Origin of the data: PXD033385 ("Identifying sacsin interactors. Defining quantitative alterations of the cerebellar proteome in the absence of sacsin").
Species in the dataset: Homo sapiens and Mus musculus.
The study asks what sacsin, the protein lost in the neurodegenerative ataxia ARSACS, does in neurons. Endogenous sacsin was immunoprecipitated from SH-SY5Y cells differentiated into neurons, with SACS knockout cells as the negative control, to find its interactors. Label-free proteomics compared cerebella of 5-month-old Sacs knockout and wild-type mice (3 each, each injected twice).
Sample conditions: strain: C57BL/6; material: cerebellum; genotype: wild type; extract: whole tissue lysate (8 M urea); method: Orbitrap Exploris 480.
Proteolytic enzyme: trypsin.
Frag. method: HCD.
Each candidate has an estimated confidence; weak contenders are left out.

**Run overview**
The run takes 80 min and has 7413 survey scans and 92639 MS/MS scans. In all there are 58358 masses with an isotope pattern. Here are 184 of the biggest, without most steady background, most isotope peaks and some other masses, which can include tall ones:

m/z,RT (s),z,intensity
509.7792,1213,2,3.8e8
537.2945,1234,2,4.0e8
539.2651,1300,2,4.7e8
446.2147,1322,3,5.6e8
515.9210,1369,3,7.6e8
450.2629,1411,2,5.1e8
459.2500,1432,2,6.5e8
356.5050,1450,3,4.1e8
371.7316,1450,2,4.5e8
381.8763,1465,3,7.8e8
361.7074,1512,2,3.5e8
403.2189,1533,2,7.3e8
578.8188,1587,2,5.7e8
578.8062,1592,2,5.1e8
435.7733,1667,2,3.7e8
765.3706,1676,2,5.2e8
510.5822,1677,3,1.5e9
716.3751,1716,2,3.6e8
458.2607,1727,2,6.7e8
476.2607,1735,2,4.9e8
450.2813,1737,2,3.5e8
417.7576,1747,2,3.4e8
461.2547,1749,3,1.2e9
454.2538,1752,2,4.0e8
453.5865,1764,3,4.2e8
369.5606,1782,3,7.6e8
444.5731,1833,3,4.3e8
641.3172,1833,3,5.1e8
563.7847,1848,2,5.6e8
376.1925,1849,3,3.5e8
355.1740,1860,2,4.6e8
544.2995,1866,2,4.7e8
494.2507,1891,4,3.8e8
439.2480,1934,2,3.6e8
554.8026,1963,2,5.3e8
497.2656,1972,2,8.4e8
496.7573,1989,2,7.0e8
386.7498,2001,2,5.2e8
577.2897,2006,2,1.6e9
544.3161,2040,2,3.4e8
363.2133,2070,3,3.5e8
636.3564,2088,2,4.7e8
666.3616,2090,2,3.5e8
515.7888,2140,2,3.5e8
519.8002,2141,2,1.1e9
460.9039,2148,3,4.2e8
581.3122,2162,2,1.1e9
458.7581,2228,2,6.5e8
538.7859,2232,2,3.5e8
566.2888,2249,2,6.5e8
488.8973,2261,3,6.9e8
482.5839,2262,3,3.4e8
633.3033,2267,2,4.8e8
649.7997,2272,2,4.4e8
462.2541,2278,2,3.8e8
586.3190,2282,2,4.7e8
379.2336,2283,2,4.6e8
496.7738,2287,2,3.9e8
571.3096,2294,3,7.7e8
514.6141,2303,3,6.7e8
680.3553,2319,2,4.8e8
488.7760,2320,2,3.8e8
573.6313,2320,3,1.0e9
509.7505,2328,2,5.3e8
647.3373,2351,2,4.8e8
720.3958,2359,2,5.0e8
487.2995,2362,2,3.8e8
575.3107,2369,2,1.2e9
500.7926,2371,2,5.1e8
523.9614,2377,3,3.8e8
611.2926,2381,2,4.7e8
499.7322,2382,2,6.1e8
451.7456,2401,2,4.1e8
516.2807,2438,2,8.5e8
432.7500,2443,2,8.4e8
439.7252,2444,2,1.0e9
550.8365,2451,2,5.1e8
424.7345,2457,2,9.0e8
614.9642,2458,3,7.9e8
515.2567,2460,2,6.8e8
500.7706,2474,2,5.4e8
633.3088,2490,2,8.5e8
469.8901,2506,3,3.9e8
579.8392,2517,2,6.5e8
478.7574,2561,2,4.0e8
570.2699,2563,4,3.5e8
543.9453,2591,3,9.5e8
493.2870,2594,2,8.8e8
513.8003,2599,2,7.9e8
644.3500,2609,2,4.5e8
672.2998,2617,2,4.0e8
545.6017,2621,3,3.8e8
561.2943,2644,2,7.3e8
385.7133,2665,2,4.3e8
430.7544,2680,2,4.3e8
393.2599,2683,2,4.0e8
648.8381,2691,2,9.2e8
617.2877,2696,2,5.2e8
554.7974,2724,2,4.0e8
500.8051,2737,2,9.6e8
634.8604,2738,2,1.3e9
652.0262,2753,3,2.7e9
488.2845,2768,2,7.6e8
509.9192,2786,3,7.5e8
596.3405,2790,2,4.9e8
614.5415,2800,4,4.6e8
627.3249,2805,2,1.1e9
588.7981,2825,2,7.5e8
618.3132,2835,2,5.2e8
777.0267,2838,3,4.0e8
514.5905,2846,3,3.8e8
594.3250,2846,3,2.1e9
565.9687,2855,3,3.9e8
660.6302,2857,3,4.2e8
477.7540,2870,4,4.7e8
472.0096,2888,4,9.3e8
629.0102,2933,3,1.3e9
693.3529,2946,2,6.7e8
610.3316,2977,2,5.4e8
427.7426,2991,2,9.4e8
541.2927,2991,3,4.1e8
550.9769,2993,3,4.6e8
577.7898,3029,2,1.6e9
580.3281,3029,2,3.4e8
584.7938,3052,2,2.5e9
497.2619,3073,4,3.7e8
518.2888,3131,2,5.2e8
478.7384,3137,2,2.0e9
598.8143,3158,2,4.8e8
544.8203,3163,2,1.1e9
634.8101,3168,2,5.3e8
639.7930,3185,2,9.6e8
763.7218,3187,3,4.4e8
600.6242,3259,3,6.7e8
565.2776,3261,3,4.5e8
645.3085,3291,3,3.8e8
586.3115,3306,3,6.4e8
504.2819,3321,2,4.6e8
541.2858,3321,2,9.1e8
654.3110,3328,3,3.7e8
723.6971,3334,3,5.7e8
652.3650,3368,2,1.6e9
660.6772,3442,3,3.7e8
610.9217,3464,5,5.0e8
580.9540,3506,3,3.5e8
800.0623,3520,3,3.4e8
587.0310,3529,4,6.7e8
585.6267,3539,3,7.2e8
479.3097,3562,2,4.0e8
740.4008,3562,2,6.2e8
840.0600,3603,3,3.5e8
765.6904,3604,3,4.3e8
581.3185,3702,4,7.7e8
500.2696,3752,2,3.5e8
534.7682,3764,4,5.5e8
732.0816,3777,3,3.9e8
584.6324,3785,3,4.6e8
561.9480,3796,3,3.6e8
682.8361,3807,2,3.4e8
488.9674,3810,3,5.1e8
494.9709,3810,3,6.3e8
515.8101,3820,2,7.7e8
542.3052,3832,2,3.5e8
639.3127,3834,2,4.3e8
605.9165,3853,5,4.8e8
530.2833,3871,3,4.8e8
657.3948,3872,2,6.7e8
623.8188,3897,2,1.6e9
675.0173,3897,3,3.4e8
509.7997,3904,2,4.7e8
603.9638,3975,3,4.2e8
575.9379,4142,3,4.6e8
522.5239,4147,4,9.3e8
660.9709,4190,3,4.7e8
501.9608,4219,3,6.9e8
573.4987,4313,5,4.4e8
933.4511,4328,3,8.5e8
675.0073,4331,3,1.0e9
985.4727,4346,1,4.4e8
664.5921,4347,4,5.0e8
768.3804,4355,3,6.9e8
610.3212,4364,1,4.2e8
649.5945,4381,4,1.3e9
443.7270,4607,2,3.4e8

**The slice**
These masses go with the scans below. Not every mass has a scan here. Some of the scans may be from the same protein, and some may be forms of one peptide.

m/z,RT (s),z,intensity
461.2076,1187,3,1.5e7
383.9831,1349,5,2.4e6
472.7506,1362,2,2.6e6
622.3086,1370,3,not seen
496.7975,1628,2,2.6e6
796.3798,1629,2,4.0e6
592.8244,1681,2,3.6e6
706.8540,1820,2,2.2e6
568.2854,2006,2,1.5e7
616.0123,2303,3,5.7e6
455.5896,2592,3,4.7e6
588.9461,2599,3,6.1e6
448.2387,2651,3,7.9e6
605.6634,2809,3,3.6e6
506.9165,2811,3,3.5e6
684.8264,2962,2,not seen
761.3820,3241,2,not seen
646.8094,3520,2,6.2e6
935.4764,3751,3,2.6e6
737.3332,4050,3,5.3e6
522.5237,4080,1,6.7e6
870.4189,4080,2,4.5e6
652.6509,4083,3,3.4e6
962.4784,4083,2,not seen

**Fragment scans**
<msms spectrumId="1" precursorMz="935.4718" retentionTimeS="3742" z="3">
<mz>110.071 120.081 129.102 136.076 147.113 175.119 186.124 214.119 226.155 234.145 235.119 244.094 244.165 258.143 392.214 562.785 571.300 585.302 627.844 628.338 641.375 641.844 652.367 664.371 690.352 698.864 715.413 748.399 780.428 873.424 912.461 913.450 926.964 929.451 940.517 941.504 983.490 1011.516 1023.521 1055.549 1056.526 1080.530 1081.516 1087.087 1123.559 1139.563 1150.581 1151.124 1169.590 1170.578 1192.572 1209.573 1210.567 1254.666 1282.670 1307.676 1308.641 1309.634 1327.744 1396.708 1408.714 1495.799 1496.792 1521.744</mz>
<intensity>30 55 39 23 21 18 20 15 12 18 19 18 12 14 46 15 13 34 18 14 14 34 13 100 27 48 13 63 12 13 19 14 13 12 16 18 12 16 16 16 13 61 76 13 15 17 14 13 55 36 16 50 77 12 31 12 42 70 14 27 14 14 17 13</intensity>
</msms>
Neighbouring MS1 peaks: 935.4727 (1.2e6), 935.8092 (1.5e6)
Plausible peptides:
1. SGIQVRLGEDNINVVEGN[Deamidated]EQFISASK: 80%
2. none of these: 20%
Source protein: Serine protease 1 (PRSS1, P00760, Bos taurus), a common contaminant, if the peptide is right
Marked peaks:
120.081,immonium F
129.102,y1-H2O
147.113,y1
186.124,int. NV-CO
214.119,int. NV
234.145,y2
258.143,b3
392.214,y4
585.302,b11^2
641.375,b6
641.844,b12^2
652.367,y6
690.352,b13-NH3^2
698.864,b13^2
748.399,b14^2
780.428,y7
940.517,b9
1055.549,b10
1081.516,y10
1150.581,b21^2
1169.590,b11
1210.567,y11
1282.670,b12
1309.634,y12
1396.708,b13
1408.714,y13
1495.799,b14
1496.792,b14 iso1

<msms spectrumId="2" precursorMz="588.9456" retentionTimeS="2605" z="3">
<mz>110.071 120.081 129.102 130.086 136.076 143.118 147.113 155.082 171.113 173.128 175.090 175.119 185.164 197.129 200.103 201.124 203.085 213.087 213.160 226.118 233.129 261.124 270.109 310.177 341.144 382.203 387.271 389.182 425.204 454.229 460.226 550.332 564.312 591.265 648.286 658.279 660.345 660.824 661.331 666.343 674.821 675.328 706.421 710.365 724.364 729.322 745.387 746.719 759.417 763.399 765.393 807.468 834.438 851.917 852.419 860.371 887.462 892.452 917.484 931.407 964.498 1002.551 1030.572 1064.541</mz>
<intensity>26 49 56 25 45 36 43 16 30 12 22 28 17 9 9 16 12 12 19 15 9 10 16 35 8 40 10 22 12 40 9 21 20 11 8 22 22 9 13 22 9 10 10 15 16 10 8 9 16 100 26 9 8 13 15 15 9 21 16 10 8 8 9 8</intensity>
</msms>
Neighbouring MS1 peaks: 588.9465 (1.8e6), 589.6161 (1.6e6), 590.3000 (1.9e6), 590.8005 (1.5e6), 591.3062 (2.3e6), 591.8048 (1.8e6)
Plausible peptides:
1. MAPYQGPDAAPGALDYK: 99%
Source protein: Alpha-actinin-4 (Actn4, P57780)
Marked peaks:
129.102,y1-H2O
130.086,y1-NH3
136.076,immonium Y
147.113,y1
175.090,a2
203.085,b2
226.118,int. APG
270.109,int. GPD
310.177,y2
341.144,int. GPDA
382.203,y7^2
389.182,int. PYQ
425.204,y3
454.229,int. PGALD
591.265,b5
648.286,b6
666.343,y6
745.387,y7-H2O
763.399,y7
834.438,y8
860.371,b8
887.462,y9-H2O
931.407,b9

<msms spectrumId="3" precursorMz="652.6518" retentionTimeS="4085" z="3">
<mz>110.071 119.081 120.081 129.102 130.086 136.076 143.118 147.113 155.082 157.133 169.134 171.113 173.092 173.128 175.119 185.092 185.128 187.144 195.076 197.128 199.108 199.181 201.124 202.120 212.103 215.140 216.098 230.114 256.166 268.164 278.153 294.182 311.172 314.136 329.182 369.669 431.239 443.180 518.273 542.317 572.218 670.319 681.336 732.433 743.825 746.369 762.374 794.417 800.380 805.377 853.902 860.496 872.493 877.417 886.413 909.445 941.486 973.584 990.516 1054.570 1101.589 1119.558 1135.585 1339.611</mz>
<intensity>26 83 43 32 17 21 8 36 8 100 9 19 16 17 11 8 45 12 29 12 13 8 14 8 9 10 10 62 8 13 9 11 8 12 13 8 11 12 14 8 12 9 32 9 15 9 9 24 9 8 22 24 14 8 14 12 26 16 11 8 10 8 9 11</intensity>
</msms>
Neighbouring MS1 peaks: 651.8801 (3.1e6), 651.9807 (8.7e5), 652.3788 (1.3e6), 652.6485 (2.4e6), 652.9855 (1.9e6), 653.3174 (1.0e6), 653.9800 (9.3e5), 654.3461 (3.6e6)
Plausible peptides:
1. AIATLM[Oxidation]SDEVFH[Oxidation]DIAYK: 70%
2. none of these: 30%
Source protein: Electrogenic sodium bicarbonate cotransporter 1 (Slc4a4, O88343), if the peptide is right
Marked peaks:
110.071,immonium H
120.081,immonium F
129.102,y1-H2O
130.086,y1-NH3
136.076,immonium Y
147.113,y1
157.133,a2
185.128,b2
256.166,b3
670.319,y11^2
743.825,y12^2
762.374,y6
800.380,y13^2
877.417,y15-H2O^2
886.413,y15^2
909.445,y7
990.516,y8-H2O
1119.558,y9-H2O
1339.611,y11

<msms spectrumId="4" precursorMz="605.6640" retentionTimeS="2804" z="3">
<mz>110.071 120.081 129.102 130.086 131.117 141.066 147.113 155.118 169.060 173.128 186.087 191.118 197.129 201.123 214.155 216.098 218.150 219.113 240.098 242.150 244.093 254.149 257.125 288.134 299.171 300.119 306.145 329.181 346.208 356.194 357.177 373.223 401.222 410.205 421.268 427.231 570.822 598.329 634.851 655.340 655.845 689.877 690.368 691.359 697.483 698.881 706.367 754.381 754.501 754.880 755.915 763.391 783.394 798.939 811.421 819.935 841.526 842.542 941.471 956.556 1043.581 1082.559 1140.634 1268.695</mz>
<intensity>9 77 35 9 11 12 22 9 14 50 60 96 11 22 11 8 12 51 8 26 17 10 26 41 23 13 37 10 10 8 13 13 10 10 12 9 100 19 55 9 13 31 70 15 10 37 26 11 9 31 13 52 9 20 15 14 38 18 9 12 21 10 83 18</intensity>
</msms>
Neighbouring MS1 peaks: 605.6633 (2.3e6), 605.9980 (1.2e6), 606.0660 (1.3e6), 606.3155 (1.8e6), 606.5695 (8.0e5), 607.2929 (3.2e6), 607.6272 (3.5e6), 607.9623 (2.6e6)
Plausible peptides:
1. AFSIQGAPSDSGPLRIAK: 99%
Source protein: Amphiphysin (Amph, Q7TQF7)
Marked peaks:
120.081,immonium F
129.102,y1-H2O
130.086,y1-NH3
147.113,y1
186.087,int. QG
191.118,a2
201.123,y2-NH3
214.155,int. IQ-CO
218.150,y2
219.113,b2
242.150,int. IQ
257.125,int. QGA
288.134,b3-H2O
299.171,int. IQG
300.119,int. PSD
306.145,b3
329.181,int. SIQ
401.222,b4-H2O
421.268,y8^2
570.822,y11^2
634.851,y13^2
689.877,y14-H2O^2
690.368,y14-NH3^2
698.881,y14^2
798.939,y16^2
841.526,y8
956.556,y9
1043.581,y10
1140.634,y11
1268.695,y13

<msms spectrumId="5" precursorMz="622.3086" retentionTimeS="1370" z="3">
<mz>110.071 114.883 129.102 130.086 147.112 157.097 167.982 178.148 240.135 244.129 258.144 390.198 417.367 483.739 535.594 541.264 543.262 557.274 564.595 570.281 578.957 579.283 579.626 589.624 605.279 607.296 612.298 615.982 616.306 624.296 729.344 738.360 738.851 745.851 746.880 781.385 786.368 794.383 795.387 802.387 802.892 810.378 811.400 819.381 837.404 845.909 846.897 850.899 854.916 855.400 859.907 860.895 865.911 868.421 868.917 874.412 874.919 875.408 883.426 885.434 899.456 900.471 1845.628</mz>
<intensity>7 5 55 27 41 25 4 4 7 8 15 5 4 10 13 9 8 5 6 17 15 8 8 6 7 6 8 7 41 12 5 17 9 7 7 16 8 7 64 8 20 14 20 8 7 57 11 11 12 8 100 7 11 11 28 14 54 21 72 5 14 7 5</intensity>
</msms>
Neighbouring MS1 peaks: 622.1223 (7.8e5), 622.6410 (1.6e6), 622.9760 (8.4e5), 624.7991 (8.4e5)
Plausible peptides:
1. VGSPSSRIDRADFSNEK: 99%
Source protein: Acylphosphatase-2 (Acyp2, P56375)
Marked peaks:
129.102,a2
130.086,y1-NH3
147.112,y1
157.097,b2
244.129,b3
258.144,y2-H2O
390.198,y3
483.739,y8^2
570.281,y15^3
616.306,precursor-H2O^3
624.296,y5
738.360,b14^2
795.387,b15^2
802.387,y14-H2O^2
802.892,y14-NH3^2
811.400,y14^2
845.909,y15-H2O^2
850.899,b16-H2O^2
854.916,y15^2
859.907,b16^2
874.919,y16-NH3^2
883.426,y16^2
899.456,b9

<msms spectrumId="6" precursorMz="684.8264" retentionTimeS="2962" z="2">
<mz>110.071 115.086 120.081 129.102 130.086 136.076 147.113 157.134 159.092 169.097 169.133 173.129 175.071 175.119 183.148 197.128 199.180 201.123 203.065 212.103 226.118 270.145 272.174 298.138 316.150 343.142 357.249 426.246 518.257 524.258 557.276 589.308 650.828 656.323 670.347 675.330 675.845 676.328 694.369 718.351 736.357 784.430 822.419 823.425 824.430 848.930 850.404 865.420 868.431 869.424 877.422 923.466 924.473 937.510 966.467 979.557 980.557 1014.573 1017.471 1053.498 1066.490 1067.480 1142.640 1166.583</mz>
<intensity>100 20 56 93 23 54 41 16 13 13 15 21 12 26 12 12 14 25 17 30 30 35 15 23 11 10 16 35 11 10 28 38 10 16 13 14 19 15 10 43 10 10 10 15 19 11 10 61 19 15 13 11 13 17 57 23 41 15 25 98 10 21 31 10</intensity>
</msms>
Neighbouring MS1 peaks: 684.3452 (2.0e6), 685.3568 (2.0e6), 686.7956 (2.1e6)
Plausible peptides:
1. DSLSTFEYPGPR: 99%
Source protein: SH3 and multiple ankyrin repeat domains protein 2 (Shank2, Q80Z38)
Marked peaks:
120.081,immonium F
136.076,immonium Y
175.071,a2
175.119,y1
203.065,b2
272.174,y2
298.138,b3-H2O
316.150,b3
426.246,y4
589.308,y5
718.351,y6
865.420,y7
966.467,y8
1053.498,y9
1166.583,y10

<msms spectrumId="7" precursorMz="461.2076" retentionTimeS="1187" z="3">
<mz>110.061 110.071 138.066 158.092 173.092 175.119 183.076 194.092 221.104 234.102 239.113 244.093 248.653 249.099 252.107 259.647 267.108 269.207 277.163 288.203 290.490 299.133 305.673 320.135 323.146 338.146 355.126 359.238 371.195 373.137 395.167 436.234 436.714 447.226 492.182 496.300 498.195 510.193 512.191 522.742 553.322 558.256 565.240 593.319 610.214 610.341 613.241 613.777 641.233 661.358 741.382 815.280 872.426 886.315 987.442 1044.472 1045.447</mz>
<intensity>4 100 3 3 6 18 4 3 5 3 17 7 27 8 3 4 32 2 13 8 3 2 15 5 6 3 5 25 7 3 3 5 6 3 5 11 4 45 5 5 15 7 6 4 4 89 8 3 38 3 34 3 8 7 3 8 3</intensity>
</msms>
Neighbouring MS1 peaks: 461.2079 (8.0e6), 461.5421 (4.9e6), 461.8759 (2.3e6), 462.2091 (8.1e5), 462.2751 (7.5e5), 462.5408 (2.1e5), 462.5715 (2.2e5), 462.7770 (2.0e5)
Plausible peptides:
1. HEAGDMMGGHAIR: 99%
Source protein: Cathepsin B (Ctsb, P10605)
Marked peaks:
110.071,immonium H
158.092,y1-NH3
175.119,y1
239.113,a2
244.093,int. AGD
248.653,y4^2
249.099,b2-H2O
252.107,int. GGH
267.108,b2
277.163,y5^2
288.203,y2
305.673,y6^2
320.135,b3-H2O
323.146,int. GGHA
338.146,b3
359.238,y3
371.195,y7^2
373.137,int. EAGD
395.167,b4
436.714,y8^2
492.182,b5-H2O
496.300,y4
510.193,b5
512.191,b10^2
522.742,y10^2
553.322,y5
558.256,y11^2
593.319,y6-NH3
610.341,y6
613.241,a6
613.777,y12-H2O^2
641.233,b6
741.382,y7
872.426,y8
886.315,b9
987.442,y9
1044.472,y10

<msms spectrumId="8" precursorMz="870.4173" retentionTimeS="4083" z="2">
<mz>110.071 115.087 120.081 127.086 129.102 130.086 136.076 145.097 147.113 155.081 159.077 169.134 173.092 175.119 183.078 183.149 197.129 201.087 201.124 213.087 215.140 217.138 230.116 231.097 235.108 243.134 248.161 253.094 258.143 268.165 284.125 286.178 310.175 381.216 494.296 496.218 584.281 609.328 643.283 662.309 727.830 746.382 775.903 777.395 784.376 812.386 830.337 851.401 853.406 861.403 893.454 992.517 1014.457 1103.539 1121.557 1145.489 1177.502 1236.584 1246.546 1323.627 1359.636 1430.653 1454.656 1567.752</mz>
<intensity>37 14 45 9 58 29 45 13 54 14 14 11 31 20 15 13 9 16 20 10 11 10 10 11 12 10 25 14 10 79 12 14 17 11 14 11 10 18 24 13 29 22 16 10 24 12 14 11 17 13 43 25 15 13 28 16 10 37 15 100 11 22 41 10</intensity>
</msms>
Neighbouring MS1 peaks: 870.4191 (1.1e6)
Plausible peptides:
1. ATLMSDEVFHDIAYK: 99%
Source protein: Electrogenic sodium bicarbonate cotransporter 1 (Slc4a4, O88343)
Marked peaks:
110.071,immonium H
120.081,immonium F
129.102,y1-H2O
130.086,y1-NH3
136.076,immonium Y
145.097,a2
147.113,y1
155.081,b2-H2O
173.092,b2
197.129,int. TL-H2O
215.140,int. TL
235.108,int. AY
253.094,int. HD
268.165,b3-H2O
286.178,b3
310.175,y2
381.216,y3
494.296,y4
609.328,y5
662.309,y11^2
727.830,y12^2
746.382,y6
784.376,y13^2
861.403,precursor-H2O^2
893.454,y7
992.517,y8
1103.539,y9-H2O
1121.557,y9
1236.584,y10
1246.546,b11
1323.627,y11
1359.636,b12
1430.653,b13
1454.656,y12
1567.752,y13

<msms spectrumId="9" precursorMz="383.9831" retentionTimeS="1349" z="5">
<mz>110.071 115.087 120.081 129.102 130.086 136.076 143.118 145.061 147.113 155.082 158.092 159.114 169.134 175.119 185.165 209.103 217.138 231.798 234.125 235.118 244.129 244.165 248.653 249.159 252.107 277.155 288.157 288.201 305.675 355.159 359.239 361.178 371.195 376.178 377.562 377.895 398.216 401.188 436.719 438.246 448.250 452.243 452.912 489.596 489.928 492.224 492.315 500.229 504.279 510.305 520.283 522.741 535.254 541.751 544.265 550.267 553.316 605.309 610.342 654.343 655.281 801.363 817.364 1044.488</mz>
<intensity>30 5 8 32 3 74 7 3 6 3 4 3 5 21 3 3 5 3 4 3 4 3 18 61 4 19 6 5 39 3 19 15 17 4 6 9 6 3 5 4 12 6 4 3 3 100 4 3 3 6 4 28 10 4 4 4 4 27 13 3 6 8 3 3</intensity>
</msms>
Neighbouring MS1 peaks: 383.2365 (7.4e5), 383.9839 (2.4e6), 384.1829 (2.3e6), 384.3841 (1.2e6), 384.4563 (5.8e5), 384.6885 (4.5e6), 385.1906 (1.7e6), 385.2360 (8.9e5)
Compared with scan 7, the neutral mass is about 534.28 Da heavier. Shared peaks include that scan's y1, y2, y3, y4^2, y5, y6, y6^2 and y7^2.
Plausible peptides:
1. SGVYKHEAGDMMGGHAIR: 99%
Source protein: Cathepsin B (Ctsb, P10605)
Marked peaks:
110.071,immonium H
136.076,immonium Y
145.061,b2
158.092,y1-NH3
175.119,y1
244.129,b3
248.653,y4^2
252.107,int. GGH
288.201,y2
305.675,y6^2
359.239,y3
371.195,y7^2
436.719,b8^2
522.741,b10^2
553.316,y5
610.342,y6

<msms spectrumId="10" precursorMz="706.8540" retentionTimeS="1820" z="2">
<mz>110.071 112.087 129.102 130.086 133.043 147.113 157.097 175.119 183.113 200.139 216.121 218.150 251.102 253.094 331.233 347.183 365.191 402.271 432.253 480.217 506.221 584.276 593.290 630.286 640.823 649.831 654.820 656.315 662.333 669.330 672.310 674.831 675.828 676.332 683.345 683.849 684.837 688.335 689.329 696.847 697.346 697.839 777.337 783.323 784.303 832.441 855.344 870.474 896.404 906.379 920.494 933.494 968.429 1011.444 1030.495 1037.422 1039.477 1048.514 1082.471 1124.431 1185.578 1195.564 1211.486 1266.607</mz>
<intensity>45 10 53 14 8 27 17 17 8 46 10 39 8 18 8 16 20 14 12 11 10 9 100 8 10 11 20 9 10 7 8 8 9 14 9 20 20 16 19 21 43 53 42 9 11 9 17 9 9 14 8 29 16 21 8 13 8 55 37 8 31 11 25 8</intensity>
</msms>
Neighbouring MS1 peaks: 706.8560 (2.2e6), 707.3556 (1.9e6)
Plausible peptides:
1. NIHDTSDLDAIAK: 99%
Source protein: Constitutive coactivator of PPAR-gamma-like protein 1 (FAM120A, Q6A0A9)
Marked peaks:
110.071,immonium H
129.102,y1-H2O
130.086,y1-NH3
147.113,y1
200.139,a2
218.150,y2
253.094,int. HD
331.233,y3
347.183,b3-H2O
365.191,b3
402.271,y4
480.217,b4
506.221,b9^2
584.276,y11-H2O^2
593.290,y11^2
640.823,y12-H2O^2
649.831,y12^2
697.839,precursor-H2O^2
783.323,b7
832.441,y8
896.404,b8
933.494,y9
1011.444,b9
1030.495,y10-H2O
1048.514,y10
1082.471,b10
1185.578,y11
1195.564,b11
1266.607,b12

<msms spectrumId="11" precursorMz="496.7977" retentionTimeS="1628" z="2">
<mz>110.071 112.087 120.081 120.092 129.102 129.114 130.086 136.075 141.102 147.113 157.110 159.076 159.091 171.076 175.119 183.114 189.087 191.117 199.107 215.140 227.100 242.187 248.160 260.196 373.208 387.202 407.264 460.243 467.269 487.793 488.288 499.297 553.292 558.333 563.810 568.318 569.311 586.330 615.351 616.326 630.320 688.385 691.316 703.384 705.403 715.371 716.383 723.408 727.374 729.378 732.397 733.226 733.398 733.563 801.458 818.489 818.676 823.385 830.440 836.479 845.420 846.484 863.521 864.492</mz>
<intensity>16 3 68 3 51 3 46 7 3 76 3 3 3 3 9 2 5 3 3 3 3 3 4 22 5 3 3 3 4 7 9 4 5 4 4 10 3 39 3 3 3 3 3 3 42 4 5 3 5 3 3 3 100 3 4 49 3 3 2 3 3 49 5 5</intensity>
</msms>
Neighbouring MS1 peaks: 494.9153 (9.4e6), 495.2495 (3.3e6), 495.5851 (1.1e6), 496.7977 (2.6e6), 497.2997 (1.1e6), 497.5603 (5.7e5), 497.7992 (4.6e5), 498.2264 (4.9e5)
Plausible peptides:
1. RIATGSFLK: 99%
Source protein: Bifunctional phosphoribosylaminoimidazole carboxylase/phosphoribosylaminoimidazole succinocarboxamide synthetase (Paics, Q9DCL9)
Marked peaks:
112.087,immonium R-NH3
120.081,immonium F
129.102,y1-H2O
129.114,a1
130.086,y1-NH3
147.113,y1
159.076,int. TG
242.187,y2-H2O
260.196,y2
407.264,y3
487.793,precursor-H2O^2
488.288,precursor-NH3^2
499.297,b5
558.333,a6
568.318,b6-H2O
586.330,b6
705.403,a7
723.408,y7
733.398,b7
818.489,a8
836.479,y8
846.484,b8

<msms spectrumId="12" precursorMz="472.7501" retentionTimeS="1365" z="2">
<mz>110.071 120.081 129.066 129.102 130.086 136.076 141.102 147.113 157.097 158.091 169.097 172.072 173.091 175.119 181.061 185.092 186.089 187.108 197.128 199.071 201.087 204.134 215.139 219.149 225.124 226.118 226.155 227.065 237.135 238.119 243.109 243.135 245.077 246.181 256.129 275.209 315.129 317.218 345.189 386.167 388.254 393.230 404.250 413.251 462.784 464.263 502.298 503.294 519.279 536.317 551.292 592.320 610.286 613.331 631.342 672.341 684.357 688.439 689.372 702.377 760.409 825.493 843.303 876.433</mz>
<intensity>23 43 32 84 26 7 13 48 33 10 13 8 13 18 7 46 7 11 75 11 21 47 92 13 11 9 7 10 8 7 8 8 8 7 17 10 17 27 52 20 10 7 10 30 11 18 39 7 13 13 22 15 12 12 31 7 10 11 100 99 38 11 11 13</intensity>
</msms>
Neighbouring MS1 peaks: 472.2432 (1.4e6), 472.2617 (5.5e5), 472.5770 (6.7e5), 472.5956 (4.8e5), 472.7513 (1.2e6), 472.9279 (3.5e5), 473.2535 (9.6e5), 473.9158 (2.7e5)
Plausible peptides:
1. SPAPQAAFR: 99%
Source protein: SH3 and multiple ankyrin repeat domains protein 2 (Shank2, Q80Z38)
Marked peaks:
120.081,immonium F
157.097,a2
158.091,y1-NH3
175.119,y1
185.092,b2
238.119,b3-H2O
256.129,b3
345.189,y6^2
464.263,y4
592.320,y5
672.341,y6-NH3
689.372,y6
760.409,y7
Likely interfering peptide: AGNAPKDEIDSAVK/3 at m/z 472.24, with b2 129.066, y1 147.113, b3 243.109, y2 246.181, y3 317.218, y4 404.250, y5 519.279, y8 876.433

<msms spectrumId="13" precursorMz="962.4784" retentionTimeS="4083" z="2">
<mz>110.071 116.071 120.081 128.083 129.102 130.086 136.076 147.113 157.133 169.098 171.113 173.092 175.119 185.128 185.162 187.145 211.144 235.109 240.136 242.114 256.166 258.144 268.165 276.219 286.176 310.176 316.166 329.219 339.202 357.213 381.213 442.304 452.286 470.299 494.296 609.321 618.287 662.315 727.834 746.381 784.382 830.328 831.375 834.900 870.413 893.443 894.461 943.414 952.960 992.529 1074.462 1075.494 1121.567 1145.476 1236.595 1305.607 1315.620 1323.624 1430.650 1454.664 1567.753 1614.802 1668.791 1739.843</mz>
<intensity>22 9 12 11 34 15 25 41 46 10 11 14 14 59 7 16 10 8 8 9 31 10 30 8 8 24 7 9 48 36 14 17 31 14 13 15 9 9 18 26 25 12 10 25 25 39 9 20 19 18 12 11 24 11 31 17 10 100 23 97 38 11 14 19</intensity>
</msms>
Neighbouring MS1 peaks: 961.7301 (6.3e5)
Relative to scan 8, the neutral mass is about 184.12 Da heavier. Recurring here: that scan's y9, y10, y11, y11^2, y12, y12^2, y13 and y13^2. Shifted by that mass: that scan's b2 to 357.213 (b4 here), b3 to 470.299 (b5 here), b11 to 1430.650 (b13 here), b13 to 1614.802 (b15 here).
Plausible peptides:
1. AIATLMSDEVFHDIAYK: 99%
Source protein: Electrogenic sodium bicarbonate cotransporter 1 (Slc4a4, O88343)
Marked peaks:
110.071,immonium H
120.081,immonium F
129.102,y1-H2O
130.086,y1-NH3
136.076,immonium Y
147.113,y1
157.133,a2
173.092,int. AT
185.128,b2
235.109,int. AY
256.166,b3
268.165,int. IAT-H2O
286.176,int. IAT
310.176,y2
329.219,a4
339.202,b4-H2O
357.213,b4
381.213,y3
442.304,a5
452.286,b5-H2O
470.299,b5
494.296,y4
609.321,y5
662.315,y11^2
727.834,y12^2
746.381,y6
784.382,y13^2
834.900,y14^2
870.413,y15^2
893.443,y7
992.529,y8
1121.567,y9
1236.595,y10
1305.607,y11-H2O
1315.620,b12
1323.624,y11
1430.650,b13
1454.664,y12
1567.753,y13
1614.802,b15
1668.791,y14
1739.843,y15

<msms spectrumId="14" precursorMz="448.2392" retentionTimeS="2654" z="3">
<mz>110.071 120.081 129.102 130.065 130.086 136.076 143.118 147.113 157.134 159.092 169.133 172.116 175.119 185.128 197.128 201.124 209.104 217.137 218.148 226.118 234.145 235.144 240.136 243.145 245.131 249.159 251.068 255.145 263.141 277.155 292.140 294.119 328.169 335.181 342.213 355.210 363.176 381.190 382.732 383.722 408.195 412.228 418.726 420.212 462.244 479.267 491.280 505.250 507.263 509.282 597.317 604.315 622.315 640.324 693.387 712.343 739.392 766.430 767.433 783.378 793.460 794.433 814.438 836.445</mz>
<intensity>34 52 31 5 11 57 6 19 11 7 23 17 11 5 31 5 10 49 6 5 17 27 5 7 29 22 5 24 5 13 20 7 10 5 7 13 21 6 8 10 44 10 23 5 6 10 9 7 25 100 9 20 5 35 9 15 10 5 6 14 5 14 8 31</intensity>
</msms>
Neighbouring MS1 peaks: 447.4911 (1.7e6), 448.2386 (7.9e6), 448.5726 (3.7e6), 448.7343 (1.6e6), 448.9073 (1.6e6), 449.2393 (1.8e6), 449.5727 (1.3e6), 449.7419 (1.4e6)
Plausible peptides:
1. MLYVPVMPGHAK: 99%
Source protein: Ubiquitin-like modifier-activating enzyme 6 (Uba6, Q8C7R4)
Marked peaks:
110.071,immonium H
129.102,y1-H2O
130.086,y1-NH3
136.076,immonium Y
147.113,y1
169.133,int. VP-CO
197.128,int. VP
201.124,y2-NH3
209.104,int. HA
217.137,a2
218.148,y2
235.144,int. YV-CO
245.131,b2
249.159,int. LY-CO
255.145,y5^2
263.141,int. YV
277.155,int. LY
292.140,int. PGH
328.169,int. PVM
355.210,y3
363.176,int. PGHA
408.195,b3
412.228,y4
418.726,y8^2
479.267,a4
507.263,b4
509.282,y5
604.315,b5
640.324,y6
739.392,y7
836.445,y8

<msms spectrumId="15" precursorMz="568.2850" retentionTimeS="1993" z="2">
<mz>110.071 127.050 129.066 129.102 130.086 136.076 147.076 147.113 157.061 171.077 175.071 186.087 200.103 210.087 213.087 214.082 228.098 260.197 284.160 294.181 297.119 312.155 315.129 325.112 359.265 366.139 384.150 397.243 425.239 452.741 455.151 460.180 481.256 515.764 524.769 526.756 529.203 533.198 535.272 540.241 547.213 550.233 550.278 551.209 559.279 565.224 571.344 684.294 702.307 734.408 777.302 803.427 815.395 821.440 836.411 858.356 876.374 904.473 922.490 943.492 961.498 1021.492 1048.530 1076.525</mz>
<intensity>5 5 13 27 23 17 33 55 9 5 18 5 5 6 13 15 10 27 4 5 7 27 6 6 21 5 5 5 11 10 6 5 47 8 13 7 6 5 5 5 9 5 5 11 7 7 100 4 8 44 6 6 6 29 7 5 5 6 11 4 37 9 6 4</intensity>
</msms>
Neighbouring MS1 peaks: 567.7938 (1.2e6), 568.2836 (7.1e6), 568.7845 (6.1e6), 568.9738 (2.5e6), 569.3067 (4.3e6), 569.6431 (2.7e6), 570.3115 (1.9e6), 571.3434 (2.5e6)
Plausible peptides:
1. SSGT[Dehydrated]SYPDVLK: 90%
Source protein: Serine protease 1 (PRSS1, P00760, Bos taurus), a common contaminant
Marked peaks:
129.102,y1-H2O
130.086,y1-NH3
136.076,immonium Y
147.076,a2
147.113,y1
157.061,b2-H2O
171.077,int. T[Dehydrated]S
175.071,b2
210.087,int. SGT[Dehydrated]-H2O
213.087,int. PD
214.082,b3-H2O
228.098,int. SGT[Dehydrated]
260.197,y2
297.119,b4-H2O
312.155,int. PDV
315.129,b4
359.265,y3
384.150,b5-H2O
425.239,int. PDVL
452.741,y8^2
481.256,y9^2
515.764,y10-H2O^2
524.769,y10^2
547.213,b6-H2O
559.279,precursor-H2O^2
565.224,b6
571.344,y5
734.408,y6
777.302,b8
803.427,y7-H2O
821.440,y7
858.356,b9-H2O
876.374,b9
904.473,y8
943.492,y9-H2O
961.498,y9
1048.530,y10

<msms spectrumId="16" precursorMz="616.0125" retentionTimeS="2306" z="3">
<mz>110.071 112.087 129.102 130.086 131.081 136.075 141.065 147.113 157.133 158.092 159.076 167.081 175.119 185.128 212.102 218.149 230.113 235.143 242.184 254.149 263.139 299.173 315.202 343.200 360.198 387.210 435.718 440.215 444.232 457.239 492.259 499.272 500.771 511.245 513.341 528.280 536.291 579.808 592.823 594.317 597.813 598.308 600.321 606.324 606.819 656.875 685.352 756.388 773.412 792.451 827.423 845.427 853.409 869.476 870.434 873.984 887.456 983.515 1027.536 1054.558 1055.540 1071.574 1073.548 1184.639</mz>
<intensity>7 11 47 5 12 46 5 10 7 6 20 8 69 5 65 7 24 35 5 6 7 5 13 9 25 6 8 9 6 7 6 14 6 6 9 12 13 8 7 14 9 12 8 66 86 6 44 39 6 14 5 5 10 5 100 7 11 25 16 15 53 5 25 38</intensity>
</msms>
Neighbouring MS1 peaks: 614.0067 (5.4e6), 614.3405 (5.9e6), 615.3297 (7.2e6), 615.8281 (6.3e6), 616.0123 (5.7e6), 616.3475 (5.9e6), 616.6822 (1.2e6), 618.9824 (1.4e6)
Plausible peptides:
1. VYGTIKPAFNQNPVVAK: 99%
Source protein: SH3 and multiple ankyrin repeat domains protein 2 (Shank2, Q80Z38)
Marked peaks:
129.102,y1-H2O
130.086,y1-NH3
136.075,immonium Y
147.113,y1
218.149,y2
235.143,a2
263.139,b2
513.341,y5
592.823,y11^2
656.875,y12^2
792.451,y15^2
869.476,y8
873.984,y16^2
1184.639,y11

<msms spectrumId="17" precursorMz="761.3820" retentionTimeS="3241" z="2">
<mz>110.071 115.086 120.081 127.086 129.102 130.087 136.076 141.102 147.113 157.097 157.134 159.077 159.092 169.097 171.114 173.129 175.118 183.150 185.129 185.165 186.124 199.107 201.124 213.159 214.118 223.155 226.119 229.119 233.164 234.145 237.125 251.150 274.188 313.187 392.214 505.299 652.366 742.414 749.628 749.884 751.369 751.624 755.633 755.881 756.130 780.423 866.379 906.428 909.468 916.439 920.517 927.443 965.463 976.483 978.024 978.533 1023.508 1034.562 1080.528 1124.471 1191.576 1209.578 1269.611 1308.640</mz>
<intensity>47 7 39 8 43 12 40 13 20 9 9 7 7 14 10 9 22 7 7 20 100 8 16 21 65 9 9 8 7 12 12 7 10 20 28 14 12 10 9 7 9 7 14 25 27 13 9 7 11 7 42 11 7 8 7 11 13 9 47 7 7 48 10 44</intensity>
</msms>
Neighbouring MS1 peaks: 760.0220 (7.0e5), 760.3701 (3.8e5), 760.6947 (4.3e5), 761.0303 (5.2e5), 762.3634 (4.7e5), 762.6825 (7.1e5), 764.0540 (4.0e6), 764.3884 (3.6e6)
Plausible peptides:
1. NVVEGNEQFISASK: 99%
Source protein: Serine protease 1 (PRSS1, P00760, Bos taurus), a common contaminant
Marked peaks:
120.081,immonium F
129.102,y1-H2O
130.087,y1-NH3
147.113,y1
159.077,int. SA
173.129,int. IS-CO
186.124,a2
201.124,int. IS
214.118,b2
229.119,int. VE
234.145,y2
313.187,b3
392.214,y4
505.299,y5
652.366,y6
780.423,y7
909.468,y8
1023.508,y9
1080.528,y10
1209.578,y11
1308.640,y12

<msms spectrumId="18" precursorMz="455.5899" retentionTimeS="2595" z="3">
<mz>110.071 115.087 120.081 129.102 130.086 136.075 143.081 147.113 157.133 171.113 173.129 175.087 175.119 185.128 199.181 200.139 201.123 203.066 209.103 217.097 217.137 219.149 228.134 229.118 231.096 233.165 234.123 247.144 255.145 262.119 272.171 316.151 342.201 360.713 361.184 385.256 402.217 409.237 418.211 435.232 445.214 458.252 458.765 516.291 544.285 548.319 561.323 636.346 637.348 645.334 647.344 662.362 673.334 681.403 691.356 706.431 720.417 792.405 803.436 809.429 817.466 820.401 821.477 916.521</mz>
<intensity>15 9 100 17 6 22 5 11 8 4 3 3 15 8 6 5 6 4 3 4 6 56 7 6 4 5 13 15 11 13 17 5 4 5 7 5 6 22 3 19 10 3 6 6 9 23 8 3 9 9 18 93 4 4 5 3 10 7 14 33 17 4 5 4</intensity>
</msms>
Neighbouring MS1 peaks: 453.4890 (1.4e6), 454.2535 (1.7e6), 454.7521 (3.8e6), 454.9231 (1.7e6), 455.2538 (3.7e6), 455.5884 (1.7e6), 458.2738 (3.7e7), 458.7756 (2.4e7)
Plausible peptides:
1. NFALLGVGTGREK isolated at M+3: 55%
2. RSGSGVFISDIVK: 20%
3. none of these: 25%
Source protein: Ubiquitin-like modifier-activating enzyme 6 (Uba6, Q8C7R4), if the peptide is right
Marked peaks for the leading candidate:
120.081,immonium F
129.102,y1-H2O
130.086,y1-NH3
147.113,y1
234.123,a2
262.119,b2
402.217,y8^2
458.765,y9^2
647.344,y6
803.436,y8
916.521,y9

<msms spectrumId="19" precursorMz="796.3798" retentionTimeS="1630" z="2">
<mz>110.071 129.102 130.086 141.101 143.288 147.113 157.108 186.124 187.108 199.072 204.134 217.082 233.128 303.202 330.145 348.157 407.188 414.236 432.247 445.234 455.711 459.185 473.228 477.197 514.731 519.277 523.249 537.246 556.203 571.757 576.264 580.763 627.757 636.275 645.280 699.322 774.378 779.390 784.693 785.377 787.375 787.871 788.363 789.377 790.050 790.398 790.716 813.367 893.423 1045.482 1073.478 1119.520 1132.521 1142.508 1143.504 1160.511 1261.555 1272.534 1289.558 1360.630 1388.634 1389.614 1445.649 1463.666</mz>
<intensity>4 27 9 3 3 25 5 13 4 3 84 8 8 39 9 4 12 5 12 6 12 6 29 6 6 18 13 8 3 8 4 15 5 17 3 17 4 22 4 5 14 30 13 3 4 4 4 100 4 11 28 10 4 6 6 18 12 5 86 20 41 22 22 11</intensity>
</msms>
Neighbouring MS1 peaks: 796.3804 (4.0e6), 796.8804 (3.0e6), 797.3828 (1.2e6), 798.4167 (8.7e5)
Plausible peptides:
1. RGQMPENPYSEVGK: 99%
Source protein: SH3 and multiple ankyrin repeat domains protein 2 (Shank2, Q80Z38)
Marked peaks:
129.102,y1-H2O
130.086,y1-NH3
147.113,y1
186.124,y2-H2O
187.108,y2-NH3
199.072,int. SE-H2O
204.134,y2
217.082,int. SE
303.202,y3
330.145,int. PYS-H2O
348.157,int. PYS
407.188,b7^2
414.236,y4-H2O
432.247,y4
445.234,a4
455.711,b8^2
473.228,b4
477.197,int. PYSE
519.277,y5
537.246,b9^2
571.757,b10-H2O^2
576.264,int. PYSEV
580.763,b10^2
636.275,b11-H2O^2
645.280,b11^2
699.322,b6
779.390,y7
785.377,a7
787.375,precursor-H2O^2
787.871,precursor-NH3^2
813.367,b7
893.423,y8
1045.482,a9
1073.478,b9
1119.520,y10
1132.521,a10
1142.508,b10-H2O
1143.504,b10-NH3
1160.511,b10
1261.555,a11
1272.534,b11-NH3
1289.558,b11
1360.630,y12-H2O
1388.634,b12
1445.649,b13

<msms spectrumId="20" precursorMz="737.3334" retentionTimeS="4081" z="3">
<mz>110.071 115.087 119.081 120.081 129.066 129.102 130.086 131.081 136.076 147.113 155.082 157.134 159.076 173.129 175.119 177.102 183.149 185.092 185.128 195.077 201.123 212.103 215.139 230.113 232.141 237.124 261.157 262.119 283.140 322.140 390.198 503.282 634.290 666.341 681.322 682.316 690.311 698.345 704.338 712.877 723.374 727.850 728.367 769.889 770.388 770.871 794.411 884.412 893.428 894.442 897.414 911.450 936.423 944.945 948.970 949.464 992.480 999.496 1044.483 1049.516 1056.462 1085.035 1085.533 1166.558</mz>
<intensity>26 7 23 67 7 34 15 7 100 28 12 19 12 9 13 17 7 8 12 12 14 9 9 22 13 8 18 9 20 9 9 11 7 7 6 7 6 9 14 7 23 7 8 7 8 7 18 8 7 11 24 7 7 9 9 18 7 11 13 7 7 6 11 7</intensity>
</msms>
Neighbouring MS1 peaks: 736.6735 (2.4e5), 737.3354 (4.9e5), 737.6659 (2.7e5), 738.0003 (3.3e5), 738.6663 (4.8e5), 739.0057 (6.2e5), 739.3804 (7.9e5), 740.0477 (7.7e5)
Plausible peptides:
1. SAYP[Oxidation]GQITSNMFCAGYLEGGK: 70%
2. SAYPGQITSNM[Oxidation]FCAGYLEGGK: 25%
Source protein: Serine protease 1 (PRSS1, P00760, Bos taurus), a common contaminant
Marked peaks for the leading candidate:
120.081,immonium F
129.066,int. AG
129.102,y1-H2O
130.086,y1-NH3
131.081,y3^2
136.076,immonium Y
147.113,y1
159.076,b2
215.139,int. IT
261.157,y3
322.140,b3
390.198,y4
503.282,y5
666.341,y6
723.374,y7
794.411,y8
897.414,y9
936.423,y18-NH3^2
1044.483,y10

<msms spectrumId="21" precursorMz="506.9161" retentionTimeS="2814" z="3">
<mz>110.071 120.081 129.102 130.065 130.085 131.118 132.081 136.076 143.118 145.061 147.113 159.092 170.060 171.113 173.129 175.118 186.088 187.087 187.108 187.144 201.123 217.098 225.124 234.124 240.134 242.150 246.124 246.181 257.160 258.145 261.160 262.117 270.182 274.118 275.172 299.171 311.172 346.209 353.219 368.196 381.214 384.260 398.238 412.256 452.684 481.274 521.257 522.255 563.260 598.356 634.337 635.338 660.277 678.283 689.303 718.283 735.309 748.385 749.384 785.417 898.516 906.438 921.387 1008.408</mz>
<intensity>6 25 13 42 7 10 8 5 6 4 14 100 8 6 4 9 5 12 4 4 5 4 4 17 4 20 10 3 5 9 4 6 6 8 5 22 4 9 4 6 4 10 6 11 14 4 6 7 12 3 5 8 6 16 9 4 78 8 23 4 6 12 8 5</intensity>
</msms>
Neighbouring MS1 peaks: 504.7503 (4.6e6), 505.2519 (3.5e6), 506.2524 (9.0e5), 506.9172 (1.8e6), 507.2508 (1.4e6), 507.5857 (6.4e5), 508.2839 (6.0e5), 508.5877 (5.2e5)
Plausible peptides:
1. LQGIVSWGS[Formyl]GC[Carbamidomethyl]AQK: 90%
Source protein: Serine protease 1 (PRSS1, P00760, Bos taurus), a common contaminant
Marked peaks:
129.102,y1-H2O
130.085,y1-NH3
143.118,int. GI-CO
147.113,y1
159.092,immonium W
171.113,int. GI
186.088,int. QG
187.108,int. VS
225.124,b2-NH3
242.150,b2
246.124,int. SW-CO
257.160,y2-H2O
258.145,y2-NH3
270.182,int. GIV
274.118,int. SW
275.172,y2
299.171,b3
346.209,y3
384.260,a4
398.238,int. QGIV
412.256,b4
452.684,y8-NH3^2
563.260,y5
598.356,b6
660.277,y6-H2O
678.283,y6
718.283,y7-NH3
735.309,y7
921.387,y8

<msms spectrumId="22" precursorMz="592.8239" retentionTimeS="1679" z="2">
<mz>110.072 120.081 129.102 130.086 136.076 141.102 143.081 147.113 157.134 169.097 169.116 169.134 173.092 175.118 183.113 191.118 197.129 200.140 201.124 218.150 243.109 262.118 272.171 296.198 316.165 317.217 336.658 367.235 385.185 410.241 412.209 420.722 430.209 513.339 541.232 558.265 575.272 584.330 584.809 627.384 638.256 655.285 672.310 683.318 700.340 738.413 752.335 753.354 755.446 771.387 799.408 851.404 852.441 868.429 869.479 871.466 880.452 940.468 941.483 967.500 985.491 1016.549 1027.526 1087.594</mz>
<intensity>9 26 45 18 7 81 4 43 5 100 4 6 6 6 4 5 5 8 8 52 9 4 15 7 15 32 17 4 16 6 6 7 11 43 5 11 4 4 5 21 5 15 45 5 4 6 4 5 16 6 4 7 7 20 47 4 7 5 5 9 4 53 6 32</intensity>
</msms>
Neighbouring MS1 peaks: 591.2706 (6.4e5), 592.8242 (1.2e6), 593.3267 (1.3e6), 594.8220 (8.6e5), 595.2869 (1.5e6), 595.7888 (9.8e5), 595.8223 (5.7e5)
Compared with scan 16, the neutral mass is about 661.38 Da lighter. The peaks in common include that scan's y1, y2, y5 and y8.
Plausible peptides:
1. PAFNQNPVVAK: 99%
Source protein: SH3 and multiple ankyrin repeat domains protein 2 (Shank2, Q80Z38)
Marked peaks:
120.081,immonium F
129.102,y1-H2O
130.086,y1-NH3
141.102,a2
147.113,y1
169.097,b2
169.134,int. PV-CO
197.129,int. PV
200.140,y2-H2O
201.124,y2-NH3
218.150,y2
243.109,int. NQ
262.118,int. FN
296.198,int. PVV
316.165,b3
317.217,y3
367.235,int. PVVA
410.241,int. NPVV
430.209,b4
513.339,y5
541.232,b5-NH3
558.265,b5
627.384,y6
655.285,b6-NH3
672.310,b6
738.413,y7-NH3
752.335,b7-NH3
755.446,y7
851.404,b8-NH3
868.429,b8
869.479,y8
967.500,b9
1016.549,y9
1087.594,y10

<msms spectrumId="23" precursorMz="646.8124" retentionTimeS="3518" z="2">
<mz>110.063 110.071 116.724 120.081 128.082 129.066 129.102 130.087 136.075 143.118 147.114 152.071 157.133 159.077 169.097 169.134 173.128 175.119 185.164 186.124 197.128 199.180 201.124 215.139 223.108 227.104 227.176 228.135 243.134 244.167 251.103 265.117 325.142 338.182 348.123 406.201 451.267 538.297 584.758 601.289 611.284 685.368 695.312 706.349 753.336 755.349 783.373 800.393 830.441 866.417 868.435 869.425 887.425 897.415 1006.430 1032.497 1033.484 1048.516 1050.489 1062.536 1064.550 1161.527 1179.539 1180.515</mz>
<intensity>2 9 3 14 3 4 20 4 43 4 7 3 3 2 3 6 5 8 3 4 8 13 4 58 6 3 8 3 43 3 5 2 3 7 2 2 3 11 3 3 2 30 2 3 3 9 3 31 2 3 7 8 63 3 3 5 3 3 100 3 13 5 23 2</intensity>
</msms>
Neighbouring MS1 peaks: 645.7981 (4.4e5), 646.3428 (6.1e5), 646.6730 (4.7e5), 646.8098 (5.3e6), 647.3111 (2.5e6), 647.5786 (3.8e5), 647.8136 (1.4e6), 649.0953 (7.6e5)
Plausible peptides:
1. LEYSDFSIRY: 99%
Source protein: Acylphosphatase-2 (Acyp2, P56375)
Marked peaks:
120.081,immonium F
136.075,immonium Y
173.128,int. SI-CO
201.124,int. SI
215.139,a2
223.108,int. YS-CO
243.134,b2
251.103,int. YS
338.182,y2
406.201,b3
451.267,y3
538.297,y4
685.368,y5
783.373,y6-NH3
800.393,y6
887.425,y7
1050.489,y8
1161.527,y9-H2O
1179.539,y9

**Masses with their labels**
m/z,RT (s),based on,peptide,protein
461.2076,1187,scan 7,HEAGDMMGGHAIR,Ctsb
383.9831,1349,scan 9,SGVYKHEAGDMMGGHAIR,Ctsb
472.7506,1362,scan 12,SPAPQAAFR,Shank2
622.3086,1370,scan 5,VGSPSSRIDRADFSNEK,Acyp2
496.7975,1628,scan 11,RIATGSFLK,Paics
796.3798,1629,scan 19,RGQMPENPYSEVGK,Shank2
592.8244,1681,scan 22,PAFNQNPVVAK,Shank2
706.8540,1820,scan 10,NIHDTSDLDAIAK,FAM120A
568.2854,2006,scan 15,SSGT[Dehydrated]SYPDVLK,"PRSS1 of Bos taurus, a contaminant"
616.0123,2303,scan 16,VYGTIKPAFNQNPVVAK,Shank2
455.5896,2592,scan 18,NFALLGVGTGREK isolated at M+3 (uncertain),"Uba6, if the peptide is right"
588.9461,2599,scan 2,MAPYQGPDAAPGALDYK,Actn4
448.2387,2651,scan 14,MLYVPVMPGHAK,Uba6
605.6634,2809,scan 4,AFSIQGAPSDSGPLRIAK,Amph
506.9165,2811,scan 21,LQGIVSWGS[Formyl]GC[Carbamidomethyl]AQK,"PRSS1 of Bos taurus, a contaminant"
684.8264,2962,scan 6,DSLSTFEYPGPR,Shank2
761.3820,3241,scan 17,NVVEGNEQFISASK,"PRSS1 of Bos taurus, a contaminant"
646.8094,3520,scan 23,LEYSDFSIRY,Acyp2
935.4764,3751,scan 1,SGIQVRLGEDNINVVEGN[Deamidated]EQFISASK (uncertain),"PRSS1 of Bos taurus, a contaminant, if the peptide is right"
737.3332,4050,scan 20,SAYP[Oxidation]GQITSNMFCAGYLEGGK (site uncertain),"PRSS1 of Bos taurus, a contaminant"
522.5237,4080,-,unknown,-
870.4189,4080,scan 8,ATLMSDEVFHDIAYK,Slc4a4
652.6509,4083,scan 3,AIATLM[Oxidation]SDEVFH[Oxidation]DIAYK (uncertain),"Slc4a4, if the peptide is right"
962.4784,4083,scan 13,AIATLMSDEVFHDIAYK,Slc4a4

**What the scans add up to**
- Scans 5 and 23: 2 peptides of Acylphosphatase-2 (Acyp2, P56375). These scans cover residues 76-92 and 97-106 of its 106 residues.
- Scans 6, 12, 16, 19 and 22: 5 peptides of SH3 and multiple ankyrin repeat domains protein 2 (Shank2, Q80Z38). These scans cover residues 129-140, 541-557, 596-604 and 607-620 of its 1476 residues.
- Scans 7 and 9: 2 peptides of Cathepsin B (Ctsb, P10605). These scans cover residues 264-281 of its 339 residues.
- Scans 8 and 13: 2 peptides of Electrogenic sodium bicarbonate cotransporter 1 (Slc4a4, O88343). These scans cover residues 343-359 of its 1079 residues. Scan 3 may belong here too.
- Scans 15, 17, 20 and 21: 4 peptides of Serine protease 1 (PRSS1, P00760, Bos taurus), a common contaminant. These scans cover residues 79-92, 149-159, 173-193 and 210-223 of its 246 residues. Scan 1 may belong here too.